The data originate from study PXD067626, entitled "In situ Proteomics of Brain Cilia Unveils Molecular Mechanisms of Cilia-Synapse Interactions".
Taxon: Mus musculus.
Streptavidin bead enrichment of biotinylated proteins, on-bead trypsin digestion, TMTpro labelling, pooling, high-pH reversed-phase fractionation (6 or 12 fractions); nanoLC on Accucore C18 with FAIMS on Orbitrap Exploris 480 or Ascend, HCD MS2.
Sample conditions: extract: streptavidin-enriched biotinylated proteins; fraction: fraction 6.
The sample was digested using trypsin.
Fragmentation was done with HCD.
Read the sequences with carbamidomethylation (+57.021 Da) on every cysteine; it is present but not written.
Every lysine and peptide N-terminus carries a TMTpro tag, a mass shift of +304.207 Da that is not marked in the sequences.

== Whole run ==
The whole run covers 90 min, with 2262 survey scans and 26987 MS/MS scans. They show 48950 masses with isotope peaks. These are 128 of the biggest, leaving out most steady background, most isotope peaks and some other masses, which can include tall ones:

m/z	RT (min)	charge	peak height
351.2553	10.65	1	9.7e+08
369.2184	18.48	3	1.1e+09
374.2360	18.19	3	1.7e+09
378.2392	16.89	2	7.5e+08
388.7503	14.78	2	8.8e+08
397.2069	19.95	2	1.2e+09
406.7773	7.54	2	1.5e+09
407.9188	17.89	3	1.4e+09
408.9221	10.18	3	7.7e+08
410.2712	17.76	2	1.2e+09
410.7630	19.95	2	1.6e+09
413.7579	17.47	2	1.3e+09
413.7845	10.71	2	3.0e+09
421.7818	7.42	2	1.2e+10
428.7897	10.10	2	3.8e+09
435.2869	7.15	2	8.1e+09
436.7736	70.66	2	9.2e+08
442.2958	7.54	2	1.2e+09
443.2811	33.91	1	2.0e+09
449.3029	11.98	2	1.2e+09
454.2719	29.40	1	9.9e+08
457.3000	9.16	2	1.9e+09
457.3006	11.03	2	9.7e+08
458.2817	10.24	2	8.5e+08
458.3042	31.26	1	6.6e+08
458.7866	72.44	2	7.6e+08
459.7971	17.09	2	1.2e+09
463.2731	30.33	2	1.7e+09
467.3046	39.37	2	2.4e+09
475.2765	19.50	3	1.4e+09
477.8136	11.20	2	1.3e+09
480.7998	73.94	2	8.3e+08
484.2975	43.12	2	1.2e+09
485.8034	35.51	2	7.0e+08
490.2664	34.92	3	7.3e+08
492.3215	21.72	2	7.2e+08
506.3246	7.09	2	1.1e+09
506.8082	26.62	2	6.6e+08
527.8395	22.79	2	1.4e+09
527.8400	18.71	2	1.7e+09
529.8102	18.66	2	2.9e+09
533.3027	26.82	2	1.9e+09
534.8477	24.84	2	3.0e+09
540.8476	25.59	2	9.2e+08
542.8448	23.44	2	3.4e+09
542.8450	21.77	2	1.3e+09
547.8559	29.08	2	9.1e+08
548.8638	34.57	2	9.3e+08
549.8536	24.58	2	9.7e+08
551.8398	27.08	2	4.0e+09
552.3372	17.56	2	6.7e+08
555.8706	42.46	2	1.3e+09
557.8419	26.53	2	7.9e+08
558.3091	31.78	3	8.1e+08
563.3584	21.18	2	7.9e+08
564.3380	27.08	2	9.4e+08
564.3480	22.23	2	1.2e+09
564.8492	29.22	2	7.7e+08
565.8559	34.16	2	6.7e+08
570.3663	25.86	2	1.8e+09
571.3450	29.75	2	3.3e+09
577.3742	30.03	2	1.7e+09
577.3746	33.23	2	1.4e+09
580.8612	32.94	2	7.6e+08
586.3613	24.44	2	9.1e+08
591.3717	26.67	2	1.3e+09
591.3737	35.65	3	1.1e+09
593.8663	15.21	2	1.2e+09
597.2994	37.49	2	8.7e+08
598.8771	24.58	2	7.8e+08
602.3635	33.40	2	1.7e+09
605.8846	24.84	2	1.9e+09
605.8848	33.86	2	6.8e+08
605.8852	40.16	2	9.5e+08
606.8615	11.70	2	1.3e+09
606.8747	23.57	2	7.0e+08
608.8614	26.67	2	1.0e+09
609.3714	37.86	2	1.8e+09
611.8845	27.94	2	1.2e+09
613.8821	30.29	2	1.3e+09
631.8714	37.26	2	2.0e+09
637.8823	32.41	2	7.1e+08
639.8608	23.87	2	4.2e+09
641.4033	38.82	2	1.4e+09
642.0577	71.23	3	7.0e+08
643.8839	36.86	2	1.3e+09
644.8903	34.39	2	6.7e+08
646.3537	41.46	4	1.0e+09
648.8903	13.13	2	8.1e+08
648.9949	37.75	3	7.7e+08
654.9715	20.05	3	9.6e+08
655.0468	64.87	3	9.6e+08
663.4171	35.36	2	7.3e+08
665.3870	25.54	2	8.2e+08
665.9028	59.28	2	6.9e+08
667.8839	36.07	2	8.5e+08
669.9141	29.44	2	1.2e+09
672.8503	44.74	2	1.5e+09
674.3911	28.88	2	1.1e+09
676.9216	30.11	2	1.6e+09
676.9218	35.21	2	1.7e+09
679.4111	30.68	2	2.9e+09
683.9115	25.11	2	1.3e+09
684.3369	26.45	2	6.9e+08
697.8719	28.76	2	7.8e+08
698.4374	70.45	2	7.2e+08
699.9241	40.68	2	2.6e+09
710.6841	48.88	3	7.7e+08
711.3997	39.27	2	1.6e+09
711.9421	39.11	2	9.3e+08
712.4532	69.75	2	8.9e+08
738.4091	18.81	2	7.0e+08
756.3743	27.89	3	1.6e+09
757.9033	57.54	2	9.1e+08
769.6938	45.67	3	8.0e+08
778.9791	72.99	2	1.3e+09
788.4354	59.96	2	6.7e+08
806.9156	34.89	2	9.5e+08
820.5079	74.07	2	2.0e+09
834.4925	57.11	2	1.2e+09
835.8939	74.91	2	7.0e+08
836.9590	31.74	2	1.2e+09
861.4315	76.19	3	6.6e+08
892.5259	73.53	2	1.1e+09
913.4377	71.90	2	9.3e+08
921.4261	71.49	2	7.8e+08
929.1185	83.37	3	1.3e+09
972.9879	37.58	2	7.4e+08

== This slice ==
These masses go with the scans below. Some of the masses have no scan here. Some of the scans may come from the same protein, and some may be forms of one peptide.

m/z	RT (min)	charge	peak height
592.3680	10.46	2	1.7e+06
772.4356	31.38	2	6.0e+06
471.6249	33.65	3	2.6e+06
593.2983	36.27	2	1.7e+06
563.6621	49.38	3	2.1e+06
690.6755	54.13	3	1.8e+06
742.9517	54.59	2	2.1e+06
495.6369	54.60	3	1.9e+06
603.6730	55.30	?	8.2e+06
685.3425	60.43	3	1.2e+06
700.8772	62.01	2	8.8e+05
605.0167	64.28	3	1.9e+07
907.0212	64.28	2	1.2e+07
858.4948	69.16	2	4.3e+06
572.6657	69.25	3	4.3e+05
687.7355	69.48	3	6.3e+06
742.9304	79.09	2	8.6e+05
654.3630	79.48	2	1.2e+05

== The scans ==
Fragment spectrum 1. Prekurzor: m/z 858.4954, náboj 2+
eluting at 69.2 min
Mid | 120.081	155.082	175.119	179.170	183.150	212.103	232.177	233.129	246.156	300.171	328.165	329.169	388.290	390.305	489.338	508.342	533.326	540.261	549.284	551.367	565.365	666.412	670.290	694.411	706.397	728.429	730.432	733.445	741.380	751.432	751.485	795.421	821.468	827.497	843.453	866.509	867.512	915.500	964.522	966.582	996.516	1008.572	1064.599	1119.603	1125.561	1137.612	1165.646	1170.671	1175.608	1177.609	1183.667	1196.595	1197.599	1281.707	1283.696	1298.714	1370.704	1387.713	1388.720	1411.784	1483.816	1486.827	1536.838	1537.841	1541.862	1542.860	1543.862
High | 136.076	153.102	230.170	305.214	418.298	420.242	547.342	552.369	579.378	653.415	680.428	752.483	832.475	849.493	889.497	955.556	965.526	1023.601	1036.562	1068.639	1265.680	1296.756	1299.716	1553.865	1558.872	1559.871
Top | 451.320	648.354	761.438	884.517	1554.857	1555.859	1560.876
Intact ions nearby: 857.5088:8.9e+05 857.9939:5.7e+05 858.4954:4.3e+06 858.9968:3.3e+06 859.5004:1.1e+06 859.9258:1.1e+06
Putative peptide: DLDIAGFTQK (0.99)
What each peak is:
immonium F 120.08
whole tag 305.21
b1 420.24
y1 451.32
b2 533.33
y2 579.38
b3 648.35
y3 680.43
a4 733.45
b4 761.44
y4 827.50
b5 832.48
p-H2O²⁺ 849.49
y5-H2O 866.51
y5 884.52
b6 889.50
y6 955.56
a7 1008.57
b7 1036.56
y7 1068.64
b8-H2O 1119.60
b8 1137.61
y8-H2O 1165.65
y8 1183.67
b9 1265.68
y9 1296.76

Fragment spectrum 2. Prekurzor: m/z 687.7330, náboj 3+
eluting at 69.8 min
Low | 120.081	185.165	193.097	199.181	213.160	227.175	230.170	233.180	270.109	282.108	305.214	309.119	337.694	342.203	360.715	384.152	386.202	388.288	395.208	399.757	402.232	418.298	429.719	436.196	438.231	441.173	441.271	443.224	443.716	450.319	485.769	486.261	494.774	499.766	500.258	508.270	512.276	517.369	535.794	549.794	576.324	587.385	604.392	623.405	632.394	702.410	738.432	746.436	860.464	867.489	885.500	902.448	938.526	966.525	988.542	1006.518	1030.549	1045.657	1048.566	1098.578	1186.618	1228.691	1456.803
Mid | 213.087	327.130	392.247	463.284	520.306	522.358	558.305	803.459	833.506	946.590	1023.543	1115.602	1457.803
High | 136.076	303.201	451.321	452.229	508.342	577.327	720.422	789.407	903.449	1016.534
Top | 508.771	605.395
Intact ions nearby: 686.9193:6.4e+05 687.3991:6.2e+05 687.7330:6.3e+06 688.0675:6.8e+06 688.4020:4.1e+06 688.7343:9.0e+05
Putative peptide: SAGGPDNLVLLDPGK (0.99)
What each peak is:
internal LV-CO 185.17
internal LL-CO 199.18
internal PD 213.09
internal LV 213.16
internal LL 227.18
internal GPD 270.11
y3²⁺ 303.20
whole tag 305.21
internal PDN 327.13
internal LLD 342.20
y4²⁺ 360.72
internal GPDN 384.15
b1 392.25
internal VLLD 441.27
y1 451.32
b2 463.28
y2 508.34
b3 520.31
b4 577.33
y3-H2O 587.39
y3 605.40
y4-H2O 702.41
y4 720.42
b6 789.41
y5 833.51
b7 903.45
y6 946.59
a8 988.54
b8 1016.53
y7 1045.66
b9-NH3 1098.58
b9 1115.60
b10 1228.69
b12 1456.80
b12 isotope 1457.80

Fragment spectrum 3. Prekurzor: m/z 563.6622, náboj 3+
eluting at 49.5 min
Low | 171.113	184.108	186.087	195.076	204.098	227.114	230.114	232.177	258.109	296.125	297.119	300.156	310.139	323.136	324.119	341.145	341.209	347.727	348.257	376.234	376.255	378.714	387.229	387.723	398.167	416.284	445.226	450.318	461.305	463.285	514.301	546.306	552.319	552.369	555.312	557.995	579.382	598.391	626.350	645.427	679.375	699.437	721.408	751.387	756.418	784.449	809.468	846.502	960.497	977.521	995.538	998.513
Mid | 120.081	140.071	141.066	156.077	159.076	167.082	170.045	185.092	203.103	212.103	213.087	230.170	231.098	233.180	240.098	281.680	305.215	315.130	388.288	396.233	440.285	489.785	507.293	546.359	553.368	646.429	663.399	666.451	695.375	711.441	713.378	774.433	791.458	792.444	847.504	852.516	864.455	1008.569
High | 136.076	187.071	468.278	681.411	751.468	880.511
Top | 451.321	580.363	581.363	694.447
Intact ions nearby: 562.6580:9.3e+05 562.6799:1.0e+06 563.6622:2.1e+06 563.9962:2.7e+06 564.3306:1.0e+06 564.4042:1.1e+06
Putative peptide: YLIGEQTEK (0.99)
What each peak is:
immonium Y 136.08
internal GE-CO 159.08
internal IG 171.11
internal GE 187.07
internal TE-CO 203.10
internal QT-H2O 212.10
internal TE-H2O 213.09
internal QT 230.11
internal TE 231.10
internal EQ-H2O 240.10
internal EQ 258.11
y2-H2O²⁺ 281.68
internal GEQ-H2O 297.12
internal IGE 300.16
whole tag 305.22
internal GEQ 315.13
y3²⁺ 341.21
y4-H2O²⁺ 396.23
a1 440.29
y1 451.32
b1 468.28
a2 553.37
y2 580.36
b2 581.36
y3-H2O 663.40
a3 666.45
y3 681.41
b3 694.45
b4 751.47
y4-H2O 791.46
y4-NH3 792.44
y4 809.47
a5 852.52
b5 880.51
y6-H2O 977.52
y6 995.54
b6 1008.57

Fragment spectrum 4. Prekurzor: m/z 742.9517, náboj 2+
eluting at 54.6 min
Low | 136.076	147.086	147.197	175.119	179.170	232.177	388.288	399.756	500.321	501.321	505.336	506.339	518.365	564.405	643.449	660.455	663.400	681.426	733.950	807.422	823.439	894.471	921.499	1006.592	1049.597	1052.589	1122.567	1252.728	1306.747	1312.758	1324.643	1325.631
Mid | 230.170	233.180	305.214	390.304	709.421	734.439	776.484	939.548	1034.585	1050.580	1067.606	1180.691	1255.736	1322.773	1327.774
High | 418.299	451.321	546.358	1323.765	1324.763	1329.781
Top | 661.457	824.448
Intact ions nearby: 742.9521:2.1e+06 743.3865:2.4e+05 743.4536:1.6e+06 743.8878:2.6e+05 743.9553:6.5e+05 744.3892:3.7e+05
Putative peptide: IQYDPIK (0.99)
What each peak is:
immonium Y 136.08
whole tag 305.21
a1 390.30
b1 418.30
y1 451.32
a2 518.37
b2 546.36
y2 564.41
y3-H2O 643.45
y3 661.46
a3 681.43
b3 709.42
p-H2O²⁺ 733.95
p-NH3²⁺ 734.44
y4 776.48
b4-NH3 807.42
b4 824.45
b5 921.50
y5 939.55
a6 1006.59
b6 1034.59
y6-H2O 1049.60
y6-NH3 1050.58
y6 1067.61

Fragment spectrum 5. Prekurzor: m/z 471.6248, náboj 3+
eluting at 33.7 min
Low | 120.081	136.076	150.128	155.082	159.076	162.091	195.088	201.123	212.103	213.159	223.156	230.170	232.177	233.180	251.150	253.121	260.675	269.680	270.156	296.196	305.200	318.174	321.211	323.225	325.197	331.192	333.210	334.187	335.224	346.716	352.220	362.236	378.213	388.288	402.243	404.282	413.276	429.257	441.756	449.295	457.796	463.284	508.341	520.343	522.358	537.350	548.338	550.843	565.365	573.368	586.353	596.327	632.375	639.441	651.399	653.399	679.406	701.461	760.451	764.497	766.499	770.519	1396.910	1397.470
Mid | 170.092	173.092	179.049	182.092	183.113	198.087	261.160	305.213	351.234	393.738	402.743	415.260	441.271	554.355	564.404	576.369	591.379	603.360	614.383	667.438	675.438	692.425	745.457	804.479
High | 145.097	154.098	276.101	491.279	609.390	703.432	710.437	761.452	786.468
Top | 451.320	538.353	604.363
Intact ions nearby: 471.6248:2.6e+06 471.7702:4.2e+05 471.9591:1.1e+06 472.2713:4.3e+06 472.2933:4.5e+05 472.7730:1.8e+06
Putative peptide: GELVTASK (0.99)
What each peak is:
internal TA-CO 145.10
internal TA-H2O 155.08
internal AS 159.08
internal TA 173.09
internal VT-H2O 183.11
internal VT 201.12
internal LV 213.16
y2-H2O²⁺ 260.68
y2²⁺ 269.68
y3-H2O²⁺ 296.20
y3²⁺ 305.20
whole tag 305.21
y4-H2O²⁺ 346.72
b1 362.24
y1 451.32
a2 463.28
b2 491.28
y2-H2O 520.34
y2 538.35
a3 576.37
b3-H2O 586.35
y3-H2O 591.38
b3 604.36
y3 609.39
a4 675.44
y4-H2O 692.43
b4 703.43
y4 710.44
b5-H2O 786.47
b5 804.48

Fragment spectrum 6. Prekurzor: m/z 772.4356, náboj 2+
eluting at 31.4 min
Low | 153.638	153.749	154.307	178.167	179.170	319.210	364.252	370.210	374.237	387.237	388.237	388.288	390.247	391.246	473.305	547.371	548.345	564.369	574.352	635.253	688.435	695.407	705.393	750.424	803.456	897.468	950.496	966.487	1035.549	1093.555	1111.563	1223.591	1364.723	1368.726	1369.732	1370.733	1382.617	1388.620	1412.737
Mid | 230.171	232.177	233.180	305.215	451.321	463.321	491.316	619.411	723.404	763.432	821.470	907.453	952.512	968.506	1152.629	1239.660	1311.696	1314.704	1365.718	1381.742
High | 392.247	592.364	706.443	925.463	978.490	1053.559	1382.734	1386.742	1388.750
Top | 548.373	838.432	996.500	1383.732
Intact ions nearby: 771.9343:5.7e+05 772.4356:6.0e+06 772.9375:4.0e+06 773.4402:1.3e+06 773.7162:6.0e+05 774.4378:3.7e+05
Putative peptide: SVTMDSAPK (0.99)
What each peak is:
whole tag 305.22
a1 364.25
b1 392.25
y1 451.32
a2 463.32
b2-H2O 473.31
b2 491.32
y2 548.37
a3 564.37
b3-H2O 574.35
b3 592.36
y3 619.41
y4-H2O 688.44
a4 695.41
b4-H2O 705.39
y4 706.44
b4 723.40
p-H2O²⁺ 763.43
y5-H2O 803.46
y5 821.47
b5 838.43
a6 897.47
b6-H2O 907.45
b6 925.46
y6 952.51
a7 968.51
b7-H2O 978.49
b7 996.50
y7-H2O 1035.55
y7 1053.56
b8 1093.56
y8 1152.63

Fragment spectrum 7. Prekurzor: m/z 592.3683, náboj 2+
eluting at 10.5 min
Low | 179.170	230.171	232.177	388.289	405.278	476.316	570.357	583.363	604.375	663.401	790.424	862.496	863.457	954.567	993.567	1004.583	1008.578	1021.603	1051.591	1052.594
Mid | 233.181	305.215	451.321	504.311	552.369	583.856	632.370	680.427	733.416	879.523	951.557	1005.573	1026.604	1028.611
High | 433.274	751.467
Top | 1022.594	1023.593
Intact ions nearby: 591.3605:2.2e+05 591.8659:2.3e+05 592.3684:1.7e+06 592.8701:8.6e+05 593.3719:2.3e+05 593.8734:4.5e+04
Putative peptide: GAAGATK (0.90)
What each peak is:
whole tag 305.22
a2 405.28
b2 433.27
y1 451.32
a3 476.32
b3 504.31
y2 552.37
p-H2O²⁺ 583.36
p-NH3²⁺ 583.86
a5 604.38
b5 632.37
y4-NH3 663.40
y4 680.43
b6 733.42
y5 751.47

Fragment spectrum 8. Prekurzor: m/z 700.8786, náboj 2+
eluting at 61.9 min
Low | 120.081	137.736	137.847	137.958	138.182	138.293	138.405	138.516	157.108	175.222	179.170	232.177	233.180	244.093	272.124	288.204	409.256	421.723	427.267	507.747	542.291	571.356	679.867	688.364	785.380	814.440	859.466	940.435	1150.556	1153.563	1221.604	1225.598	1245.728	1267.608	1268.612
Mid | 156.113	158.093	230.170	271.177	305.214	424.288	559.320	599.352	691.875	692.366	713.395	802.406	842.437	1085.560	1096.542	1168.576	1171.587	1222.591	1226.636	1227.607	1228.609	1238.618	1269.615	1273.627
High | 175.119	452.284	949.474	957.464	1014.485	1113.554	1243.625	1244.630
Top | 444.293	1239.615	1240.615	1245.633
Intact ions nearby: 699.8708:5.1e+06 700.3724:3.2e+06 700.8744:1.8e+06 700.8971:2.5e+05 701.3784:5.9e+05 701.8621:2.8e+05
Putative peptide: FFNEDGVIR (0.99)
What each peak is:
immonium F 120.08
y1-H2O 157.11
y1-NH3 158.09
y1 175.12
internal NE 244.09
y2-NH3 271.18
internal DGV 272.12
y2 288.20
whole tag 305.21
a1 424.29
y4-NH3 427.27
y4 444.29
b1 452.28
y5-NH3 542.29
y5 559.32
a2 571.36
b2 599.35
y6 688.36
p-H2O²⁺ 691.88
p-NH3²⁺ 692.37
b3 713.40
y7-NH3 785.38
y7 802.41
a4 814.44
b4 842.44
b5-NH3 940.44
y8 949.47
b5 957.46
b6 1014.49
a7 1085.56
b7 1113.55
b8 1226.64

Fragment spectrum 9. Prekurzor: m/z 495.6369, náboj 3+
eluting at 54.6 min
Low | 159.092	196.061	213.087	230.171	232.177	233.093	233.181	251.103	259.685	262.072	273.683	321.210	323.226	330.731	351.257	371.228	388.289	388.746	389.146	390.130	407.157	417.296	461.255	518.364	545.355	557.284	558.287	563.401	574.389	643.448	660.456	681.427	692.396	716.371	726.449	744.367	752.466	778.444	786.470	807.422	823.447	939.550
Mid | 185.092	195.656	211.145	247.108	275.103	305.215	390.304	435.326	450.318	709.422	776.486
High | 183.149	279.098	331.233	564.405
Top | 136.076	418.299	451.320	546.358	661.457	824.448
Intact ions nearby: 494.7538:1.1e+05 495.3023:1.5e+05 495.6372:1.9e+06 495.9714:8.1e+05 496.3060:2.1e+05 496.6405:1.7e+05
Same neutral mass as scan 4, in a different charge state and at about the same time. Recurring here: scan 4's b2, b3, b4, y1, y2, y3, y4 and y5.
Putative peptide: IQYDPIK (0.99)
What each peak is:
immonium Y 136.08
internal PI-CO 183.15
internal DP-CO 185.09
internal PI 211.15
internal DP 213.09
internal YD-CO 251.10
internal YD 279.10
whole tag 305.22
y3²⁺ 331.23
y4²⁺ 388.75
a1 390.30
internal QYD 407.16
b1 418.30
y1 451.32
a2 518.36
b2 546.36
y2 564.41
y3-H2O 643.45
y3 661.46
a3 681.43
b3-NH3 692.40
b3 709.42
y4 776.49
b4-NH3 807.42
b4 824.45
y5 939.55

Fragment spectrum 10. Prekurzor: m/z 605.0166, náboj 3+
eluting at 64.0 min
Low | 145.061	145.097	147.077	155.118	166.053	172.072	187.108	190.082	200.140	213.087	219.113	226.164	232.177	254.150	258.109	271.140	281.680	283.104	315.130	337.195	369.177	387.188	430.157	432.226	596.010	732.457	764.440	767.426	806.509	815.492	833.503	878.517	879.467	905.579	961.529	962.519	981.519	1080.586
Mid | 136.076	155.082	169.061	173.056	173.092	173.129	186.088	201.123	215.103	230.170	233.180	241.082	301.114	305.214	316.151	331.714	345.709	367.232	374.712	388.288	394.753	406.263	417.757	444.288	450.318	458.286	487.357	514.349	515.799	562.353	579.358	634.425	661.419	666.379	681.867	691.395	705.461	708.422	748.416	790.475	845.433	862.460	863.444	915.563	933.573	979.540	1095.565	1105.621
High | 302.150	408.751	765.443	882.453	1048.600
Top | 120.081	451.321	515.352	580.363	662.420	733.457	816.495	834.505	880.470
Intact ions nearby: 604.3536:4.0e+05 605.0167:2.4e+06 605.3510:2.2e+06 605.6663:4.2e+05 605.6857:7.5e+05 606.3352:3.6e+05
Putative peptide: PIFATVDGQEK (0.99)
What each peak is:
immonium F 120.08
internal DG-CO 145.06
internal AT-CO 145.10
internal AT-H2O 155.08
internal DG 173.06
internal AT 173.09
internal TV-CO 173.13
internal GQ 186.09
internal VD-CO 187.11
internal TV 201.12
internal VD 215.10
internal FA 219.11
y1²⁺ 226.16
internal QE 258.11
y2-H2O²⁺ 281.68
internal DGQ 301.11
whole tag 305.21
internal GQE 315.13
internal TVD 316.15
y3-H2O²⁺ 345.71
y4-NH3²⁺ 374.71
internal ATVD 387.19
internal DGQE 430.16
y5-NH3²⁺ 432.23
y1 451.32
a2 487.36
b2 515.35
y2-H2O 562.35
y2 580.36
a3 634.43
b3 662.42
y3-NH3 691.40
a4 705.46
y3 708.42
b4 733.46
y4-NH3 748.42
y4 765.44
a5 806.51
b5-H2O 816.50
b5 834.51
y5-H2O 862.46
y5-NH3 863.44
y5 880.47
a6 905.58
b6-H2O 915.56
b6 933.57
y6-H2O 961.53
y6-NH3 962.52
y6 979.54
b7 1048.60
y7 1080.59
b8 1105.62

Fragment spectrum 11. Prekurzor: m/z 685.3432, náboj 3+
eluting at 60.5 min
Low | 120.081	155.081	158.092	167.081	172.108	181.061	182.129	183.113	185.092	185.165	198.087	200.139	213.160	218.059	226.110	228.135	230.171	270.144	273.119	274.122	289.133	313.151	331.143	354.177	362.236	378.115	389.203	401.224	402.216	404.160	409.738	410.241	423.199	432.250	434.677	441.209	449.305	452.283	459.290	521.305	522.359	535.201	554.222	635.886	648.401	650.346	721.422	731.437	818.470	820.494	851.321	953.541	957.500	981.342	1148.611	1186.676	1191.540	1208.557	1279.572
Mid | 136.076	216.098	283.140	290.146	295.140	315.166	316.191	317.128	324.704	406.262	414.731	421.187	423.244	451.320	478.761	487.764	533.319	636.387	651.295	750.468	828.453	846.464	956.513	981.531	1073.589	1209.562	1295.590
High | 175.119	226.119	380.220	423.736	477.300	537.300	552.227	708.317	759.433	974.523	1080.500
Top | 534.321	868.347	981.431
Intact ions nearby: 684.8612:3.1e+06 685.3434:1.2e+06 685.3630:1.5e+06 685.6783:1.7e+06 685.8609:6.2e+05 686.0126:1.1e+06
Putative peptide: TAGPQSQVLCGVMMDR (0.99)
What each peak is:
internal GP 155.08
y1-NH3 158.09
y1 175.12
internal VL-CO 185.17
internal QS-H2O 198.09
internal QV-CO 200.14
internal VL 213.16
internal QS 216.10
internal CG 218.06
internal PQ 226.12
internal QV 228.14
y2-NH3 273.12
internal LC 274.12
internal GPQ 283.14
y2 290.15
internal PQS-H2O 295.14
internal PQS 313.15
internal SQV 315.17
internal CGV 317.13
internal LCG 331.14
internal AGPQ 354.18
internal MMD 378.12
y3-NH3 404.16
b1 406.26
y3 421.19
y7²⁺ 434.68
internal PQSQ 441.21
a2 449.31
b2-H2O 459.29
b2 477.30
b3 534.32
y4-NH3 535.20
y4 552.23
y5 651.30
y6 708.32
a5 731.44
b5 759.43
a6 818.47
b6-H2O 828.45
b6 846.46
y7-NH3 851.32
y7 868.35
b7-H2O 956.51
b7-NH3 957.50
b7 974.52
y8 981.43
b8 1073.59
y9 1080.50
b9 1186.68
y10-NH3 1191.54
y10 1208.56
y11 1295.59

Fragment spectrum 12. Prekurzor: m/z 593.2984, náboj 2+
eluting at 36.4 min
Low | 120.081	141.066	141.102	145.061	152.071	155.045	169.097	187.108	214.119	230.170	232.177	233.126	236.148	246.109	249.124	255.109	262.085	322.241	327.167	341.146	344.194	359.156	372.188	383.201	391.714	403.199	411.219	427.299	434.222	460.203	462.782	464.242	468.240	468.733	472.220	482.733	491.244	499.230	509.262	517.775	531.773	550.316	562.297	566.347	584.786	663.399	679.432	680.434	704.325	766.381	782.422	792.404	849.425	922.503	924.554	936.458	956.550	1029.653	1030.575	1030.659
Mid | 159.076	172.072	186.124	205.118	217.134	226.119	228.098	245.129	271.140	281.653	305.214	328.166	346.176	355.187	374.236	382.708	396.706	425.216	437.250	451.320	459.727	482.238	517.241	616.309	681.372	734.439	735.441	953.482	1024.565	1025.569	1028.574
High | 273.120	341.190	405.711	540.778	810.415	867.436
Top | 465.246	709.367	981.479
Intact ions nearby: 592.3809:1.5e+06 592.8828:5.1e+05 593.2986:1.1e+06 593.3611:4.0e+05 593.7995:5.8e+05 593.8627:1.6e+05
Putative peptide: CPFTGNVS (0.99)
What each peak is:
immonium F 120.08
internal TG-H2O 141.07
internal TG 159.08
internal GN 172.07
internal NV-CO 186.12
y2-H2O 187.11
y2 205.12
internal NV 214.12
internal PF-CO 217.13
internal PF 245.13
internal FT 249.12
internal TGN-H2O 255.11
internal GNV 271.14
internal TGN 273.12
whole tag 305.21
internal PFT-H2O 328.17
internal PFT 346.18
y4-NH3 359.16
internal TGNV 372.19
internal PFTG 403.20
a1 437.25
y5-NH3 460.20
b1 465.25
internal PFTGN 517.24
b2 562.30
p-NH3²⁺ 584.79
internal PFTGNV 616.31
a3 681.37
y7-NH3 704.33
b3 709.37
a4 782.42
b4-H2O 792.40
b4 810.42
b5-H2O 849.43
b5 867.44
a6 953.48
b6 981.48

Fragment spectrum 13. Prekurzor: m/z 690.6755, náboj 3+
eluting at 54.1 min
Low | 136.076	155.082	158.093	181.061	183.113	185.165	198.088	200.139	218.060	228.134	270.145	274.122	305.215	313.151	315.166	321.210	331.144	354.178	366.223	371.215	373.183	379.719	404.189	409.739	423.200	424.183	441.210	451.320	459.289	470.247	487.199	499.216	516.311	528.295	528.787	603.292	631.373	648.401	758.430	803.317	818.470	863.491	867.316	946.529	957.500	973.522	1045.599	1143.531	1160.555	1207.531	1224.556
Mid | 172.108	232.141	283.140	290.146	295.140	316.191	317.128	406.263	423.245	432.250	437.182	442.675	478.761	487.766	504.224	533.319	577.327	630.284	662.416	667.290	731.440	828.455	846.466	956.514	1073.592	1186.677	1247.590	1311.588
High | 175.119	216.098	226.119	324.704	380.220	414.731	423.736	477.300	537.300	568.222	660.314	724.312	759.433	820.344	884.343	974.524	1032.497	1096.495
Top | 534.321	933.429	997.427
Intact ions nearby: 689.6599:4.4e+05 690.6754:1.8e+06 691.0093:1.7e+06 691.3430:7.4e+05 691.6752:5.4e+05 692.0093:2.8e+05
Relative to scan 11, this peptide measures about 16.00 Da heavier. Shared peaks include scan 11's b3, b5, b6, b7, b8, b9, y1 and y2. Moved by the same mass: scan 11's y3 to 437.18, y4 to 568.22, y5 to 667.29, y6 to 724.31, y7 to 884.34.
Putative peptide: TAGPQSQVLCGVMM[+15.9949]DR (0.95)
What each peak is:
internal GP 155.08
y1-NH3 158.09
y1 175.12
internal QS-H2O 198.09
internal QV-CO 200.14
internal QS 216.10
internal CG 218.06
internal PQ 226.12
internal QV 228.13
internal LC 274.12
internal GPQ 283.14
y2 290.15
internal PQS-H2O 295.14
whole tag 305.22
internal PQS 313.15
internal SQV 315.17
internal CGV 317.13
internal LCG 331.14
internal AGPQ 354.18
y3-CH4SO 373.18
b1 406.26
y3 437.18
internal PQSQ 441.21
y7²⁺ 442.68
b2-H2O 459.29
b2 477.30
y8²⁺ 499.22
y4-CH4SO 504.22
b3-H2O 516.31
b3 534.32
y4 568.22
y5-CH4SO 603.29
b4 631.37
y6-CH4SO 660.31
y5 667.29
y6 724.31
a5 731.44
b5 759.43
a6 818.47
y7-CH4SO 820.34
b6-H2O 828.46
b6 846.47
y7-NH3 867.32
y7 884.34
y8-CH4SO 933.43
a7 946.53
b7-H2O 956.51
b7-NH3 957.50
b7 974.52
y8 997.43
y9-CH4SO 1032.50
a8 1045.60
b8 1073.59
y9 1096.50
y10-CH4SO 1160.56
b9 1186.68
y10-NH3 1207.53
y10 1224.56
y11-CH4SO 1247.59
y11 1311.59

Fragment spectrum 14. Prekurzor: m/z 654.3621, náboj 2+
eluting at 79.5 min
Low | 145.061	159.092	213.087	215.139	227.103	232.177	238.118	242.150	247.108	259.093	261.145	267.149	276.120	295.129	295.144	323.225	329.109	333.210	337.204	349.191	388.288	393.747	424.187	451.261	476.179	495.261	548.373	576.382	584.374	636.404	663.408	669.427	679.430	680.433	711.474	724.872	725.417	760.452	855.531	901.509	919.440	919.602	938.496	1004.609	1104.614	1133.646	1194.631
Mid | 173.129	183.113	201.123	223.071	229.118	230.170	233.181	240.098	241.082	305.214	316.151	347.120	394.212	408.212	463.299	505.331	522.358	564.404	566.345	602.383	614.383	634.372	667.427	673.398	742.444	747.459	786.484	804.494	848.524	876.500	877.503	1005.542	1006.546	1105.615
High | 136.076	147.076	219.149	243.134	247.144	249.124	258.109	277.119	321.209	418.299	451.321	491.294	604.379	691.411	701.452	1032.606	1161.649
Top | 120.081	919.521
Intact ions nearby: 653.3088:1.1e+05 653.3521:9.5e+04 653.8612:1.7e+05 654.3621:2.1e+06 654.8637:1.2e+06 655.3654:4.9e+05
Putative peptide: WLSLDLEQ (0.99)
What each peak is:
y1 147.08
immonium W 159.09
y2-H2O 258.11
y2-NH3 259.09
y2 276.12
whole tag 305.21
internal SLD 316.15
a1 463.30
b1 491.29
a2 576.38
b2 604.38
b3-H2O 673.40
b3 691.41
b4-H2O 786.48
b4 804.49
b5-H2O 901.51
b5 919.52
a6 1004.61
b6 1032.61
a7 1133.65
b7 1161.65

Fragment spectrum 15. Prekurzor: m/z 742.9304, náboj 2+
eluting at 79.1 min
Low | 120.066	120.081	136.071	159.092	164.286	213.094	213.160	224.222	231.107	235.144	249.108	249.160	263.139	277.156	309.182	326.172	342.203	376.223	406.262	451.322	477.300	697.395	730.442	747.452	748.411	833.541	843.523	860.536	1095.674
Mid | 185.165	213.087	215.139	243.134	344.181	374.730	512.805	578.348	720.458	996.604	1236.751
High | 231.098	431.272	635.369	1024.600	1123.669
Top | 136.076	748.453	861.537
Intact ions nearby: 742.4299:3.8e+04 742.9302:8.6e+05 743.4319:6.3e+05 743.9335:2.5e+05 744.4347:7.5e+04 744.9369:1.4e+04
Putative peptide: TATGLLYVIET (0.99)
What each peak is:
y1 120.07
immonium Y 136.08
internal VI-CO 185.17
internal VI 213.16
internal IE-CO 215.14
y2-H2O 231.10
internal YV-CO 235.14
internal IE 243.13
y2 249.11
internal LY-CO 249.16
internal YV 263.14
internal LY 277.16
internal VIE 342.20
y3-H2O 344.18
internal LYV 376.22
b1 406.26
b2 477.30
b3 578.35
b4 635.37
a5 720.46
b5-H2O 730.44
b5 748.45
a6 833.54
b6-H2O 843.52
b6 861.54
a7 996.60
b7 1024.60
a8 1095.67
b8 1123.67
b9 1236.75

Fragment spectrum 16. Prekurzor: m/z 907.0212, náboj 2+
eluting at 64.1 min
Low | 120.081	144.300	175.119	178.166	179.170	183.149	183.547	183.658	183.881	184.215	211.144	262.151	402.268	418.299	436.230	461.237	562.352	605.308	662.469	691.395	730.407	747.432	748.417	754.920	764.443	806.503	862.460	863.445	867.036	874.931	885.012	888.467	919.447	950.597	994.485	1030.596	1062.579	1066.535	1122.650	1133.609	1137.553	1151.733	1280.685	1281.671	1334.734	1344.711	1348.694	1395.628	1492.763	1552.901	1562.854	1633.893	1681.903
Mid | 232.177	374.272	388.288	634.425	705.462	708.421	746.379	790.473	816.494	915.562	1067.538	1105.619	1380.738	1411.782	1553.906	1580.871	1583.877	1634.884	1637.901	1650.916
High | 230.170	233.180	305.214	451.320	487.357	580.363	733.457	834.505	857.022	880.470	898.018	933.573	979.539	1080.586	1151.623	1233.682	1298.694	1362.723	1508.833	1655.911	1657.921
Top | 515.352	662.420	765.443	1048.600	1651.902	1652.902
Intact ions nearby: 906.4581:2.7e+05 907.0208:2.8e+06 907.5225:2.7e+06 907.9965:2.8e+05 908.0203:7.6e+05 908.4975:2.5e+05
Same neutral mass as scan 10, in a different charge state and at about the same time. Recurring here: scan 10's b8, y1, y2, y3, y4, y5, y6 and y7.
Putative peptide: PIFATVDGQEK (0.99)
What each peak is:
immonium F 120.08
whole tag 305.21
a1 374.27
b1 402.27
y1 451.32
a2 487.36
b2 515.35
y2-H2O 562.35
y2 580.36
a3 634.43
b3 662.42
y3-NH3 691.40
a4 705.46
y3 708.42
b4 733.46
y4-H2O 747.43
y4-NH3 748.42
y4 765.44
b5-H2O 816.49
b5 834.51
y5-H2O 862.46
y5-NH3 863.45
y5 880.47
p-H2O²⁺ 898.02
b6-H2O 915.56
b6 933.57
y6 979.54
b7-H2O 1030.60
b7 1048.60
y7-H2O 1062.58
y7 1080.59
b8 1105.62
y8-H2O 1133.61
y8 1151.62
b9 1233.68
y9-H2O 1280.69
y9-NH3 1281.67
y9 1298.69
a10 1334.73
b10-H2O 1344.71
b10 1362.72
y10 1411.78

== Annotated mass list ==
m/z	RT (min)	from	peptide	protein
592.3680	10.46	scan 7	GAAGATK	Myo18a
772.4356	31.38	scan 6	SVTMDSAPK	Vps13a
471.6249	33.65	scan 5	GELVTASK	Add1
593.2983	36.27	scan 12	CPFTGNVS	Rps11
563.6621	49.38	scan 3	YLIGEQTEK	Pde1a
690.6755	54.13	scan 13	TAGPQSQVLCGVMM[+15.9949]DR	Add1
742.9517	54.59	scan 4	IQYDPIK	Vps13a
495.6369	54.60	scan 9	IQYDPIK	Vps13a
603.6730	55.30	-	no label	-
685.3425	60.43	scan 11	TAGPQSQVLCGVMMDR	Add1
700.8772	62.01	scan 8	FFNEDGVIR	Vps13a
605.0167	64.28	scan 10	PIFATVDGQEK	Pmpca
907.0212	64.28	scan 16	PIFATVDGQEK	Pmpca
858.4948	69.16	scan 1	DLDIAGFTQK	Myo18a
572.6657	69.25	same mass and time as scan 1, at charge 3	DLDIAGFTQK	Myo18a
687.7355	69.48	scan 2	SAGGPDNLVLLDPGK	Add1
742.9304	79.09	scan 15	TATGLLYVIET	Vps13a
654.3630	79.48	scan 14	WLSLDLEQ	Vps13a

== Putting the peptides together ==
- Scans 1 and 7: 2 peptides of Unconventional myosin-XVIIIa (Myo18a, Q9JMH9). These scans cover residues 673-679 and 1502-1511 of its 2050 residues.
- Scans 2, 5, 11 and 13: 3 peptides of Alpha-adducin (Add1, Q9QYC0). These scans cover residues 334-348, 516-531 and 536-543 of its 735 residues.
- Scans 4, 6, 8, 9, 14 and 15: 5 peptides of Intermembrane lipid transfer protein VPS13A (Vps13a, Q5H8C4). These scans cover residues 96-102, 629-639, 2328-2335, 2665-2673 and 3033-3041 of its 3166 residues.